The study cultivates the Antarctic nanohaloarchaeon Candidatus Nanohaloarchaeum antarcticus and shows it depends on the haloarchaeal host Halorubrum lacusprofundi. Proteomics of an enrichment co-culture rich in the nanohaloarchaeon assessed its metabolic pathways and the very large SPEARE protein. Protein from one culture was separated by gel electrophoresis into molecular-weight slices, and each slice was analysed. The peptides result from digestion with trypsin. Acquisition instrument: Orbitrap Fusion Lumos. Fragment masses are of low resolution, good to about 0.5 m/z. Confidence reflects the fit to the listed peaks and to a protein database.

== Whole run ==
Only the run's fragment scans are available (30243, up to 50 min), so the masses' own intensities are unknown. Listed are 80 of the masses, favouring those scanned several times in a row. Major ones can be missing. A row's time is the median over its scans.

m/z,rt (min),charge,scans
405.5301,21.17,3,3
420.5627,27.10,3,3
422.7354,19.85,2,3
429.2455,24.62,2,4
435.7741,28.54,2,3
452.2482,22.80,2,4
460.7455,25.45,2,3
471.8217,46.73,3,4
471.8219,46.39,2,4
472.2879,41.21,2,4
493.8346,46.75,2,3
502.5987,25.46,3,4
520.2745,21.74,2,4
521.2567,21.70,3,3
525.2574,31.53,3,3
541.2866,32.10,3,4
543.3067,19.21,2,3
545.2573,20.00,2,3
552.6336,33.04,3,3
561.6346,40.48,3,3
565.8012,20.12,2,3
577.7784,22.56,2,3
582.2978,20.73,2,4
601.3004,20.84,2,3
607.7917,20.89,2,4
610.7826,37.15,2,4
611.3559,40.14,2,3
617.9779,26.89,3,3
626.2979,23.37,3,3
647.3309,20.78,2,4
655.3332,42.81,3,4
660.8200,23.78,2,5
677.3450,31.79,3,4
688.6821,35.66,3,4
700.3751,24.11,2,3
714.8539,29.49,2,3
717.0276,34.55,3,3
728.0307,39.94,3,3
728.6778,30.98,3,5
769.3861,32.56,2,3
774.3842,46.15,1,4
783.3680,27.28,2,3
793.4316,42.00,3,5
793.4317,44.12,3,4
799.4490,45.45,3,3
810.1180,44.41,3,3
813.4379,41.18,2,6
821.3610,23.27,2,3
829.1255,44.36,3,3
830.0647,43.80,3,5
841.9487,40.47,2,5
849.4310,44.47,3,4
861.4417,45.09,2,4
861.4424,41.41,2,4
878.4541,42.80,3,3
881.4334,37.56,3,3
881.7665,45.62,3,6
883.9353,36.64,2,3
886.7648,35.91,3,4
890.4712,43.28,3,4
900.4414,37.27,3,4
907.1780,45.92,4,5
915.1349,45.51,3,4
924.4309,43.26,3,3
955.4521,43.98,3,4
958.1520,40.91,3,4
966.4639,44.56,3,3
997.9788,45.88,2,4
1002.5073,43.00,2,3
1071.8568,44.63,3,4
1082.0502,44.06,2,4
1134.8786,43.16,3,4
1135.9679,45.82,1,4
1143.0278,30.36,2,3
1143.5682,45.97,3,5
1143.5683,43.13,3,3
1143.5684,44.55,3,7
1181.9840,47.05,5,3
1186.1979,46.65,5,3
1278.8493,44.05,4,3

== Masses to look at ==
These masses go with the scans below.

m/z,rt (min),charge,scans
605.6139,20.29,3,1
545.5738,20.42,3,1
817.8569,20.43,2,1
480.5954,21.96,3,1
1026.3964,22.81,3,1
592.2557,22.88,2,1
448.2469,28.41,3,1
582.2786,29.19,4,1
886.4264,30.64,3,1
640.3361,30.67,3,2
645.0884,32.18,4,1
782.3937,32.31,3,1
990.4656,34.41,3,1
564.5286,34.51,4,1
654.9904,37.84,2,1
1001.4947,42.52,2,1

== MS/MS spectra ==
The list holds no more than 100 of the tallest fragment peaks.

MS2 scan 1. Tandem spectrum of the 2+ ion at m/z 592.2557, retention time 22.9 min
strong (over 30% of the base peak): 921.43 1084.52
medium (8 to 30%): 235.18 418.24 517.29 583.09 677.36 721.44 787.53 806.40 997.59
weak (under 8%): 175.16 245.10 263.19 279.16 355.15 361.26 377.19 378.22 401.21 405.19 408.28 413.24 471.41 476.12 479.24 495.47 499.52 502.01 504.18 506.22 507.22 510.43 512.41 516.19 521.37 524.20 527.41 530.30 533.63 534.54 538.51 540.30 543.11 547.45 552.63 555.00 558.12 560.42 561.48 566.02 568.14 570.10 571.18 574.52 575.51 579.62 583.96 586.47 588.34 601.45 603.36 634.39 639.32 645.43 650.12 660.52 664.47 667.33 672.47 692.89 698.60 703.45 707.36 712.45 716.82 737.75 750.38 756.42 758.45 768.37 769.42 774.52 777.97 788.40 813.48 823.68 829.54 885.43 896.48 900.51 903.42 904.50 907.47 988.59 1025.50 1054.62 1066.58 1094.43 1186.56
Peak identities:
  235.18 a2
  263.19 b2
  361.26 y3
  378.22 b3
  418.24 y4
  517.29 y5
  583.09 precursor-H2O++
  639.32 a5
  667.33 b5
  677.36 y6
  806.40 y7
  903.42 y8-H2O
  904.50 y8-H2O isotope
  921.43 y8
  1066.58 y9-H2O
  1084.52 y9
Peptide matches:
1) VYDEC[Carbamidomethyl]VGGER [0.99]

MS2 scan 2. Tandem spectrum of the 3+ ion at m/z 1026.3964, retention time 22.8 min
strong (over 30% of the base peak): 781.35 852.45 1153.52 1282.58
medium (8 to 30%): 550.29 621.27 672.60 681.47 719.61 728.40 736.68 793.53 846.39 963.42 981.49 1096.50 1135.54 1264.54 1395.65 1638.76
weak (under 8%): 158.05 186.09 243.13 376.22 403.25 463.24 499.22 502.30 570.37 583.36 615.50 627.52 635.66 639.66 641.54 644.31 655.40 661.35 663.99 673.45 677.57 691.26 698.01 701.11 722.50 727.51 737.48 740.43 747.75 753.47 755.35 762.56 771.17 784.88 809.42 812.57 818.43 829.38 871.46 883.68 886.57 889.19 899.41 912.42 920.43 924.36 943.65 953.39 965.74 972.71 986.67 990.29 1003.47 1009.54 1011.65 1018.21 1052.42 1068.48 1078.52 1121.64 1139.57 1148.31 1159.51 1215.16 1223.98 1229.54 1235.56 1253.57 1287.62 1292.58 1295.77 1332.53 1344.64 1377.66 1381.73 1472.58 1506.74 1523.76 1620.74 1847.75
Peak identities: no ion series assigned
Peptide matches: unassigned

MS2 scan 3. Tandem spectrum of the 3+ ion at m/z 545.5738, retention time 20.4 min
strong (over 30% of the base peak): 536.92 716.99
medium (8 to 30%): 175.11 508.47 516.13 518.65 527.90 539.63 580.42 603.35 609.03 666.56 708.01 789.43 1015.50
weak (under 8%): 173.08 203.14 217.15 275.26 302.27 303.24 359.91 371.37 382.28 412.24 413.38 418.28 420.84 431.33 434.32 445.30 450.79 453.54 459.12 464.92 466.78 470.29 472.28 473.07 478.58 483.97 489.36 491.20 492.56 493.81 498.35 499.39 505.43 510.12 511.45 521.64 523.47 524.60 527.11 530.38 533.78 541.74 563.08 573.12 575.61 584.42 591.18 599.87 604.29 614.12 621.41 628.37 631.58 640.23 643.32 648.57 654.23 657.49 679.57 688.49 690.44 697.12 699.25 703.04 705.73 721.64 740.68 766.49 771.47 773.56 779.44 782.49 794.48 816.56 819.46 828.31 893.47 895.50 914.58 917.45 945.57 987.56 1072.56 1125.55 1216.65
Peak identities:
  175.11 y1
  203.14 b2
  303.24 y2
  431.33 y4
  508.47 y10++
  527.90 y11-H2O++
  536.92 y11++
  539.63 precursor-H2O+++
  580.42 y12++
  603.35 y6
  604.29 y6 isotope
  609.03 y13++
  666.56 y14++
  708.01 y15-H2O++
  716.99 y15++
  789.43 y8
  917.45 b10
  1015.50 y10
  1072.56 y11
  1216.65 y13
Peptide matches:
1) AMTDGSGPEADGDGAKR [0.99]

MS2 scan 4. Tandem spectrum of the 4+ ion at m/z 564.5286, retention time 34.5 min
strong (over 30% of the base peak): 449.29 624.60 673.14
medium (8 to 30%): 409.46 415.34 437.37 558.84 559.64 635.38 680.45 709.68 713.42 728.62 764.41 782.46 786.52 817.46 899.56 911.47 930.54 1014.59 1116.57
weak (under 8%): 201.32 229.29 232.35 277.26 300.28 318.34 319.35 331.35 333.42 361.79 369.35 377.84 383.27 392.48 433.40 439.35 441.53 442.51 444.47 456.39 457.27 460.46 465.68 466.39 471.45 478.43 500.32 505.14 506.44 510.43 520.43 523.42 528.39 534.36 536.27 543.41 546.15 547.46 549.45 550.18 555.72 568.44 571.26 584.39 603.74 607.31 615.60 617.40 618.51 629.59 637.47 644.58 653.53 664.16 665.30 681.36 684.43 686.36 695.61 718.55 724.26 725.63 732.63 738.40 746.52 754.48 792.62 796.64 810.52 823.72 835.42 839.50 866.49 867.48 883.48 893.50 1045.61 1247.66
Peak identities:
  409.46 y7++
  439.35 y3
  449.29 y12+++
  558.84 y10++
  624.60 y11++
  635.38 b6
  673.14 y12++
  680.45 y6
  681.36 y6 isotope
  728.62 y13-H2O++
  764.41 b7-H2O
  782.46 b7
  817.46 y7
  911.47 b8
  930.54 y8
  1045.61 y9
  1116.57 y10
  1247.66 y11
Peptide matches:
1) TPHGIEFEPMADLHGLAYTR [0.99]

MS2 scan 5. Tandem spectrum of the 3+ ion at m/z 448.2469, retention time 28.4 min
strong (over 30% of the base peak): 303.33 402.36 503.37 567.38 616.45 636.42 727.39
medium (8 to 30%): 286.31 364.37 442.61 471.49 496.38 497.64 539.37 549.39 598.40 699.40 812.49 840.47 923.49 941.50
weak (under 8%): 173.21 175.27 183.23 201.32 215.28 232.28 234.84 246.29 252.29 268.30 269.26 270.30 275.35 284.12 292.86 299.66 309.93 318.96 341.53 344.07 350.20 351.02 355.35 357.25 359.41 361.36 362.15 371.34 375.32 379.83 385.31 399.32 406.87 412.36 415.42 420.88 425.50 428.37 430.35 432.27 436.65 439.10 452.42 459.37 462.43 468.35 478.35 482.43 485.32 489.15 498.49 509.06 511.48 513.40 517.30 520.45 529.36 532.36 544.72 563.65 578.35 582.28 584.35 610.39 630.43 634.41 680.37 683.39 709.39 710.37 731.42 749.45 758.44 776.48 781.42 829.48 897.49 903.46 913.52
Peak identities:
  175.27 y1
  232.28 y2
  286.31 b2
  303.33 y3
  364.37 b6++
  402.36 y4
  442.61 precursor-H2O+++
  471.49 b8++
  478.35 b4-H2O
  485.32 y5-H2O
  496.38 b4
  503.37 y5
  539.37 a5
  549.39 b5-H2O
  567.38 b5
  598.40 y6-H2O or y11-H2O++
  616.45 y6
  699.40 a6
  727.39 b6
  776.48 y7
  812.49 a7
  840.47 b7
  923.49 b8-H2O
  941.50 b8
Peptide matches:
1) ERPLAC[Carbamidomethyl]LTVAGR [0.99]

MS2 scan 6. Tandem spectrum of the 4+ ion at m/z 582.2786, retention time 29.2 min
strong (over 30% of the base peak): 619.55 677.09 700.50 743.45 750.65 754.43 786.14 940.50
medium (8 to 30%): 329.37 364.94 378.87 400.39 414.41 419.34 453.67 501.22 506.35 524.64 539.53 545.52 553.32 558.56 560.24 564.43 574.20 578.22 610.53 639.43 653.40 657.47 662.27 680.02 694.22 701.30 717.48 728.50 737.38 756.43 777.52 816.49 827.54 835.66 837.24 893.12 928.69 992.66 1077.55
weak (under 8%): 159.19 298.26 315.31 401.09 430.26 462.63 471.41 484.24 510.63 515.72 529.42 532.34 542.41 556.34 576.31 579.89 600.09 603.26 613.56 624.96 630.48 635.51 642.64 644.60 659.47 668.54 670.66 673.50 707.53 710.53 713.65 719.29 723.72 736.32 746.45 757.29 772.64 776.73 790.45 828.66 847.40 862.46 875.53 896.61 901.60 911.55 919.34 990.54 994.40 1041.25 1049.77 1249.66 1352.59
Peak identities:
  159.19 Imm-W
  315.31 a3
  329.37 b6++
  378.87 b7++
  414.41 b8++
  419.34 y5
  471.41 b4
  506.35 y6
  539.53 y10++
  542.41 b5
  545.52 b10++
  578.22 precursor-H2O++++
  610.53 y11-H2O++
  619.55 y11++
  639.43 b6-H2O
  653.40 y7
  657.47 b6
  662.27 y18+++
  677.09 y12++
  694.22 b12++
  700.50 y19+++
  728.50 a7
  743.45 y20+++
  750.65 y13++
  754.43 y8
  756.43 b7
  757.29 b7 isotope
  786.14 y14++
  827.54 b8
  828.66 b8 isotope
  835.66 y15++
  893.12 y16++
  928.69 y17++
  940.50 y9
  992.66 y18++
  1077.55 y10
  1249.66 b11
  1352.59 y12
Peptide matches:
1) VKDKADVAFDC[Carbamidomethyl]HWTFSGGSAK [0.99]

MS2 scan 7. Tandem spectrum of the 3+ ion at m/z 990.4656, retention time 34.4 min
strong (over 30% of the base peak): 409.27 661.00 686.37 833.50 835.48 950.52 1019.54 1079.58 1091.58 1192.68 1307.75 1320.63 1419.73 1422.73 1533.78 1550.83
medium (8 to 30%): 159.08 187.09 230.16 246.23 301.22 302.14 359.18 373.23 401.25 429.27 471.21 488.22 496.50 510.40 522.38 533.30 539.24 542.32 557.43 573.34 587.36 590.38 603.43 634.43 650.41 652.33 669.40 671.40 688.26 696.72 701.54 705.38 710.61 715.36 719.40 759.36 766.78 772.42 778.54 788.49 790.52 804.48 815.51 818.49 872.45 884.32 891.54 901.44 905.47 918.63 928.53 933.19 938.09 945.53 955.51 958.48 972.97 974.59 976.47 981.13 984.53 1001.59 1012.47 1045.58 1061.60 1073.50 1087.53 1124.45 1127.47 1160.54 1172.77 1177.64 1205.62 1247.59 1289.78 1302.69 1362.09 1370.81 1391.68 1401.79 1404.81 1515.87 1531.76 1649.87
Peak identities:
  159.08 Imm-W
  230.16 b2
  246.23 y2
  301.22 b3
  409.27 y3
  429.27 b4
  510.40 b8++
  522.38 y4
  557.43 b5
  603.43 b10++
  650.41 y5
  661.00 b11++
  669.40 b6-NH3
  686.37 b6
  701.54 b12-H2O++
  710.61 b12++
  778.54 y6
  818.49 y7-NH3
  833.50 b7
  835.48 y7
  950.52 y8
  984.53 precursor-H2O+++
  1001.59 b17-H2O++ or b8-H2O
  1019.54 b8
  1061.60 y9-H2O
  1079.58 y9
  1087.53 b19-H2O++
  1160.54 b20++
  1177.64 a10
  1192.68 y10
  1205.62 b10
  1307.75 y11
  1320.63 b11
  1370.81 y23++
  1419.73 b12
  1422.73 y12
  1533.78 y13-NH3
  1550.83 y13
  1649.87 y14
Peptide matches:
1) TQAKQEFWGEDVQDDLEDGQQIYVK [0.99]

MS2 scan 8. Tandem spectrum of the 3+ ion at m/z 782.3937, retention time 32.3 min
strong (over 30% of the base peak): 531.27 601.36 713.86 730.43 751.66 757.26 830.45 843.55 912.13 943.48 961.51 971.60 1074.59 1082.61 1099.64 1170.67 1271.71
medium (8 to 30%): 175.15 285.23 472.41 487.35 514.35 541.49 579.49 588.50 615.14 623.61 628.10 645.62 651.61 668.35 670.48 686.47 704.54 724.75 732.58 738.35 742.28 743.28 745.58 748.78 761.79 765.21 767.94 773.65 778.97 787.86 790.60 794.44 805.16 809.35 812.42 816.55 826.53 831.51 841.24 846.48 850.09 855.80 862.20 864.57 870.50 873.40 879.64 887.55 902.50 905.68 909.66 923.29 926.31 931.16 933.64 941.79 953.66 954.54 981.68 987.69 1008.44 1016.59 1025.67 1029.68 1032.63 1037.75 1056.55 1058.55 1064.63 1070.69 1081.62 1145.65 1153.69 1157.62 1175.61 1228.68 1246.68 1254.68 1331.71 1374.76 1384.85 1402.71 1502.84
Peak identities:
  175.15 y1
  285.23 b2
  487.35 y4
  514.35 b4
  579.49 b11-H2O++
  588.50 b11++
  601.36 y5
  668.35 b6-H2O
  686.47 b6
  730.43 y6
  751.66 b14++
  812.42 b8-H2O
  826.53 y7-NH3
  830.45 b8 or y15++
  843.55 y7
  943.48 b9-H2O
  954.54 y8-NH3
  961.51 b9
  971.60 y8
  1056.55 b10-H2O
  1074.59 b10
  1081.62 y9-H2O
  1082.61 y9-NH3
  1099.64 y9
  1153.69 y10-NH3
  1157.62 b11-H2O
  1170.67 y10
  1175.61 b11
  1228.68 b12-H2O
  1246.68 b12
  1254.68 y11-NH3
  1271.71 y11
  1374.76 b13
  1384.85 y12
  1502.84 b14
Peptide matches:
1) FHTQTAGSMLTAQQIENNVVR [0.99]

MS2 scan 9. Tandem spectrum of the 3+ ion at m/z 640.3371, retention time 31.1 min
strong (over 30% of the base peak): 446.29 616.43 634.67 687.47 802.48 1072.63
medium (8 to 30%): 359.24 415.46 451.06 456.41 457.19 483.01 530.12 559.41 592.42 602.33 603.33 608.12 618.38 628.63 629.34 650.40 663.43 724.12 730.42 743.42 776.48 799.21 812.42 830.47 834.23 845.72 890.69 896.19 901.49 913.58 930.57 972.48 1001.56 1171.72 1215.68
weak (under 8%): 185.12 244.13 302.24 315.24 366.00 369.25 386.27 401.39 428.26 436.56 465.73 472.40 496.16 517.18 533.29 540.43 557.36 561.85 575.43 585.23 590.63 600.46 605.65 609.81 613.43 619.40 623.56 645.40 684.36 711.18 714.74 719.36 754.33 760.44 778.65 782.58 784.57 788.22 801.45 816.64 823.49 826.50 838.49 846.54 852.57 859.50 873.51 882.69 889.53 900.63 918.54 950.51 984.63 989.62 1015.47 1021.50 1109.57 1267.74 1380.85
Peak identities:
  359.24 y3
  446.29 y4
  465.73 y9++
  483.01 y14+++
  559.41 y5
  602.33 b5-H2O
  616.43 y6
  634.67 precursor-H2O+++
  650.40 y13++
  687.47 y7
  724.12 y14++
  730.42 b6-H2O
  784.57 y8-H2O
  788.22 y15++
  802.48 y8
  830.47 b7-NH3
  845.72 y16++
  896.19 y17++
  901.49 b8-NH3
  918.54 b8
  930.57 y9
  972.48 b9-NH3
  989.62 b9
  1001.56 y10
  1072.63 y11
  1171.72 y12
Peptide matches:
1) QTDQFKVAAQDAGLSIAR [0.99]

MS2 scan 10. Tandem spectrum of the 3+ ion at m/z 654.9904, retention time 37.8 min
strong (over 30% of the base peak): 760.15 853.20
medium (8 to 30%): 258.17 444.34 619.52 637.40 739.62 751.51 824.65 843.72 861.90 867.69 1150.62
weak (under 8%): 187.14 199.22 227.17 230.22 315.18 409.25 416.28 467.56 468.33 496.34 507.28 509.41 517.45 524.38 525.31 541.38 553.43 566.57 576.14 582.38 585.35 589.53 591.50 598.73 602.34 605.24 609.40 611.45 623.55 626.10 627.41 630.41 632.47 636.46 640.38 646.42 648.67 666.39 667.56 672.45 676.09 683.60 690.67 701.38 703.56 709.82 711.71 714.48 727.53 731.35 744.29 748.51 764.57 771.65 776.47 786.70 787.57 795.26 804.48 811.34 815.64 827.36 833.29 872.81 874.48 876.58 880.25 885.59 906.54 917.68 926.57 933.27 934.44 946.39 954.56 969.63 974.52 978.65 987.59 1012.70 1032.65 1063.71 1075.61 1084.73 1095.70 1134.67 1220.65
Peak identities:
  230.22 a2
  258.17 b2
  315.18 b3
  444.34 y3 or b4
  619.52 y10++
  760.15 y13++ or b14++
  824.65 y14++
  853.20 y15++
Peptide matches:
1) AWGEPAIGMDEFVDRLR via the M+1 peak [0.99]

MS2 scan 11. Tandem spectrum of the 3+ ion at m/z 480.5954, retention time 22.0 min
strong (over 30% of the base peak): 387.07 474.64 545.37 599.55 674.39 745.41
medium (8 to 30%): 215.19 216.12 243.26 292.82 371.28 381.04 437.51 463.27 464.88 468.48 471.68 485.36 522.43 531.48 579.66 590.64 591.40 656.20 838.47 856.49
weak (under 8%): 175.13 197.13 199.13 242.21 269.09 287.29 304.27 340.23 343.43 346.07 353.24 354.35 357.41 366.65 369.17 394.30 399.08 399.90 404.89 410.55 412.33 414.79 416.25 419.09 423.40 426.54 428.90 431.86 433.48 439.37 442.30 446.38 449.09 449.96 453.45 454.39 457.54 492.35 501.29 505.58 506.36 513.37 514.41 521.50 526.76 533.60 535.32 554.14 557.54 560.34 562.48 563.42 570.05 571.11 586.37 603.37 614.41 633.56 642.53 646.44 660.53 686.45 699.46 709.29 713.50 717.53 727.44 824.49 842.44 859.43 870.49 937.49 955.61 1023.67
Peak identities:
  175.13 y1
  215.19 a2
  243.26 b2
  292.82 y5++
  371.28 b4
  381.04 y10+++
  442.30 b5
  468.48 y4-NH3
  474.64 precursor-H2O+++
  485.36 y4
  590.64 y11-H2O++
  599.55 y11++
  656.20 y12++
  713.50 y6
  727.44 b7
  838.47 b8-H2O
  842.44 y7
  856.49 b8
  955.61 b9
Peptide matches:
1) EIGAAREEVPGRR [0.99]

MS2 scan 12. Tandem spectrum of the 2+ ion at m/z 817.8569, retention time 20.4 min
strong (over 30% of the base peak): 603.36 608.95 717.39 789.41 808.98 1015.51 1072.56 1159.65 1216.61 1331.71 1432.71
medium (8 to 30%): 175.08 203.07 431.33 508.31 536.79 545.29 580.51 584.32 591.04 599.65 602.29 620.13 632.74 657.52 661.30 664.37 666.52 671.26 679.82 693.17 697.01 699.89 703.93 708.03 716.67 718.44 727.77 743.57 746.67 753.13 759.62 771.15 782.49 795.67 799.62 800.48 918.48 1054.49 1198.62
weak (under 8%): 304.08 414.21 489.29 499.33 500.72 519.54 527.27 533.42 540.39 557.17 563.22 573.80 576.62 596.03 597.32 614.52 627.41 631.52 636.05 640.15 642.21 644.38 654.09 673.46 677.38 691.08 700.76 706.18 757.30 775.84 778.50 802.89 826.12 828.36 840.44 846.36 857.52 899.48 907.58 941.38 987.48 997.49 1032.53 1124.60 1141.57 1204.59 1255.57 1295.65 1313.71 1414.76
The same neutral mass as scan 3, in a different charge state and at about the same time. Recurring here: that scan's y10, y10++, y11, y11++, y12++, y13, y13++ and y14++.
Peak identities:
  175.08 y1 or a2
  203.07 b2
  304.08 b3
  414.21 y4-NH3
  431.33 y4
  508.31 y10++
  536.79 y11++
  545.29 b6-H2O
  563.22 b6
  580.51 y12++
  602.29 b7-H2O
  603.36 y6
  608.95 y13++
  657.52 y14-H2O++
  666.52 y14++
  708.03 y15-H2O++
  717.39 b8
  718.44 y7
  782.49 y16++
  789.41 y8
  808.98 precursor-H2O++
  828.36 b9-H2O
  846.36 b9
  899.48 b10-H2O
  918.48 y9
  997.49 y10-H2O
  1015.51 y10
  1032.53 b11
  1054.49 y11-H2O
  1072.56 y11
  1141.57 y12-H2O
  1159.65 y12
  1198.62 y13-H2O
  1204.59 b13
  1216.61 y13
  1313.71 y14-H2O
  1331.71 y14
  1414.76 y15-H2O
  1432.71 y15
Peptide matches:
1) AMTDGSGPEADGDGAKR [0.99]

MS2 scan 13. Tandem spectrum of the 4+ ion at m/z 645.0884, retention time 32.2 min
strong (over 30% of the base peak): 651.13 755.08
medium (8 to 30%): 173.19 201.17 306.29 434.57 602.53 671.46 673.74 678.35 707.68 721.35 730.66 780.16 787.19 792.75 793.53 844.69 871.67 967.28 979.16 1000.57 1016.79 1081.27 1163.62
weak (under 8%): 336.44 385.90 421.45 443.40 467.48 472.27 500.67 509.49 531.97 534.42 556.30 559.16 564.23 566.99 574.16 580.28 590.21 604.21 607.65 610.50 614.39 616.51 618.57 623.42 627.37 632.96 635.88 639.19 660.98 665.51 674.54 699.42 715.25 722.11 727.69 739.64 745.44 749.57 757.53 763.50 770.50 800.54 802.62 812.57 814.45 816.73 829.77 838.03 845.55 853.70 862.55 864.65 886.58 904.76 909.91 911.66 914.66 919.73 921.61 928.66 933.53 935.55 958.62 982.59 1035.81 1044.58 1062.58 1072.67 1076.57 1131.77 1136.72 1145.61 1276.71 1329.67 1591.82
Peak identities:
  173.19 a2
  201.17 b2
  434.57 y13+++
  602.53 y12++ or y5
  651.13 y13++
  678.35 b12-H2O++ or y19+++
  699.42 y6-H2O
  707.68 y14++
  721.35 y20+++
  780.16 y15-H2O++ or b14++
  792.75 y22+++
  844.69 y16-H2O++
  871.67 b8
  967.28 y18++
  979.16 b19-H2O++
  982.59 b9-H2O
  1000.57 b9
  1081.27 y20++
  1145.61 b10-H2O
  1163.62 b10
  1276.71 b11
Peptide matches:
1) TVTNKVLDEYLPADAAASDRLASR via the M+1 peak [0.99]

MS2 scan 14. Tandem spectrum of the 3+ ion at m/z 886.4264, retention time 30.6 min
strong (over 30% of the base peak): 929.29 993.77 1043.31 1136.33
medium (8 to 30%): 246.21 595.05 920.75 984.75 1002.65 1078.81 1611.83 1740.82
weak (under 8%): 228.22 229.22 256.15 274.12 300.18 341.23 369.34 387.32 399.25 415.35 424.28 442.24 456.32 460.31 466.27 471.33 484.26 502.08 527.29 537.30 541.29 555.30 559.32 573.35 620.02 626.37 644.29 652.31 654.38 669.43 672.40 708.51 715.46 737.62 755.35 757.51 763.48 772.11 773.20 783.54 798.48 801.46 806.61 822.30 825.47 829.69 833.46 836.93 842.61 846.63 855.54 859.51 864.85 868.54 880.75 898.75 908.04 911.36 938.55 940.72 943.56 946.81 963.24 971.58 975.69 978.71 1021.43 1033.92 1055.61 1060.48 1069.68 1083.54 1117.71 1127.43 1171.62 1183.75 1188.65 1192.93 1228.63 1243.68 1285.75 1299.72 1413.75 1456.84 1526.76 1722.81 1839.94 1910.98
Peak identities:
  228.22 y2-H2O
  246.21 y2
  256.15 b3-H2O
  274.12 b3
  460.31 y4
  484.26 b5-H2O
  541.29 y5-H2O
  555.30 b6-H2O
  573.35 b6
  595.05 y11++
  654.38 b7-H2O
  672.40 b7
  715.46 y6
  737.62 y14++
  801.46 b8
  929.29 y18++
  984.75 y19-H2O++
  993.77 y19++
  1002.65 y9
  1043.31 y20++
  1069.68 y21-H2O++
  1078.81 y21++
  1136.33 y22++
  1171.62 y11-NH3
  1188.65 y11
  1285.75 y12-H2O
  1839.94 y18-NH3
Peptide matches:
1) DGTIDAVEPTNAGLDADTGERVVDAR [0.99]

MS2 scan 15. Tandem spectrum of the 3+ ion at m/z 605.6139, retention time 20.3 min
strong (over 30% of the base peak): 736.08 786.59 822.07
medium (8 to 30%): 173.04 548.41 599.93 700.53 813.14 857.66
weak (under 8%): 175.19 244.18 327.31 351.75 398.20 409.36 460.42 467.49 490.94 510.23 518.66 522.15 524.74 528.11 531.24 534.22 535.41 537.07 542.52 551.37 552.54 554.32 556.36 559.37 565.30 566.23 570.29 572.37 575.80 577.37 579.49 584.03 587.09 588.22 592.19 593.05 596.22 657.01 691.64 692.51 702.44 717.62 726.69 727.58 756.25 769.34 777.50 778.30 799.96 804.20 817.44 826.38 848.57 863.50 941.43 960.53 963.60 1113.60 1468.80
Peak identities:
  173.04 b2
  244.18 b3
  524.74 y13+++
  535.41 y8++
  548.41 b11-H2O++ or y14+++
  592.19 y9++
  599.93 precursor-H2O+++
  657.01 y10++
  700.53 y11++
  736.08 y12++
  777.50 y13-H2O++
  786.59 y13++
  813.14 y14-H2O++
  817.44 y6
  822.07 y14++
  848.57 y15-H2O++
  857.66 y15++
Peptide matches:
1) TAATASENHDDIERER [0.99]

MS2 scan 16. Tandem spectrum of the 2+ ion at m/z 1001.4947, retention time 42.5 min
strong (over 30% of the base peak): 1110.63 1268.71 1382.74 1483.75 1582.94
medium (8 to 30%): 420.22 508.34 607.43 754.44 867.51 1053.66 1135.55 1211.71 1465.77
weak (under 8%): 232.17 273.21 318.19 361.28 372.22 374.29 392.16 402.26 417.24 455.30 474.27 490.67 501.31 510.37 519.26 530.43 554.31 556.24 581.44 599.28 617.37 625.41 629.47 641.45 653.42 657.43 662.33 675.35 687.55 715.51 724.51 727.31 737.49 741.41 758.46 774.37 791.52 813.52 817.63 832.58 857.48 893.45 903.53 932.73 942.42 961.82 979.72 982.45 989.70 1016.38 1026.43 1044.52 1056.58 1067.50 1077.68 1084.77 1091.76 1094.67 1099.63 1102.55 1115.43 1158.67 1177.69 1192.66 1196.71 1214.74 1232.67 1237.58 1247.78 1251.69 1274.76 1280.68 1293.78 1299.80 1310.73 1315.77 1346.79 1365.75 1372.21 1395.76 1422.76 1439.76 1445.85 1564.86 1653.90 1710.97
Peak identities:
  232.17 y2
  361.28 y3
  392.16 a5
  402.26 b5-H2O
  420.22 b5
  501.31 b6-H2O
  508.34 y4
  519.26 b6
  607.43 y5
  737.49 y6-NH3
  754.44 y6
  774.37 b9-NH3
  791.52 b9
  867.51 y7
  1053.66 y8
  1110.63 y9
  1135.55 b12
  1211.71 y10
  1251.69 y11-NH3
  1268.71 y11
  1365.75 y12-NH3
  1382.74 y12
  1395.76 b14
  1465.77 y13-H2O
  1483.75 y13
  1564.86 y14-H2O
  1582.94 y14
  1653.90 y15
  1710.97 y16
Peptide matches:
1) GFSGAVTNGTGWLFVFEGR [0.99]

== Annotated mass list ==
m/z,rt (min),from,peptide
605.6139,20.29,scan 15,TAATASENHDDIERER
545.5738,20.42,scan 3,AMTDGSGPEADGDGAKR
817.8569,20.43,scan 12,AMTDGSGPEADGDGAKR
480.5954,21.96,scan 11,EIGAAREEVPGRR
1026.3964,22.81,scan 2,no label
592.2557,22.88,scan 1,VYDEC[Carbamidomethyl]VGGER
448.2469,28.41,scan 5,ERPLAC[Carbamidomethyl]LTVAGR
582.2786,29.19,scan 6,VKDKADVAFDC[Carbamidomethyl]HWTFSGGSAK
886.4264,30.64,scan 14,DGTIDAVEPTNAGLDADTGERVVDAR
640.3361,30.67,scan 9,QTDQFKVAAQDAGLSIAR
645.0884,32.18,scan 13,TVTNKVLDEYLPADAAASDRLASR via the M+1 peak
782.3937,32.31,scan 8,FHTQTAGSMLTAQQIENNVVR
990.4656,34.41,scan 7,TQAKQEFWGEDVQDDLEDGQQIYVK
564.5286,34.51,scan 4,TPHGIEFEPMADLHGLAYTR
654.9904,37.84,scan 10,AWGEPAIGMDEFVDRLR via the M+1 peak
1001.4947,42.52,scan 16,GFSGAVTNGTGWLFVFEGR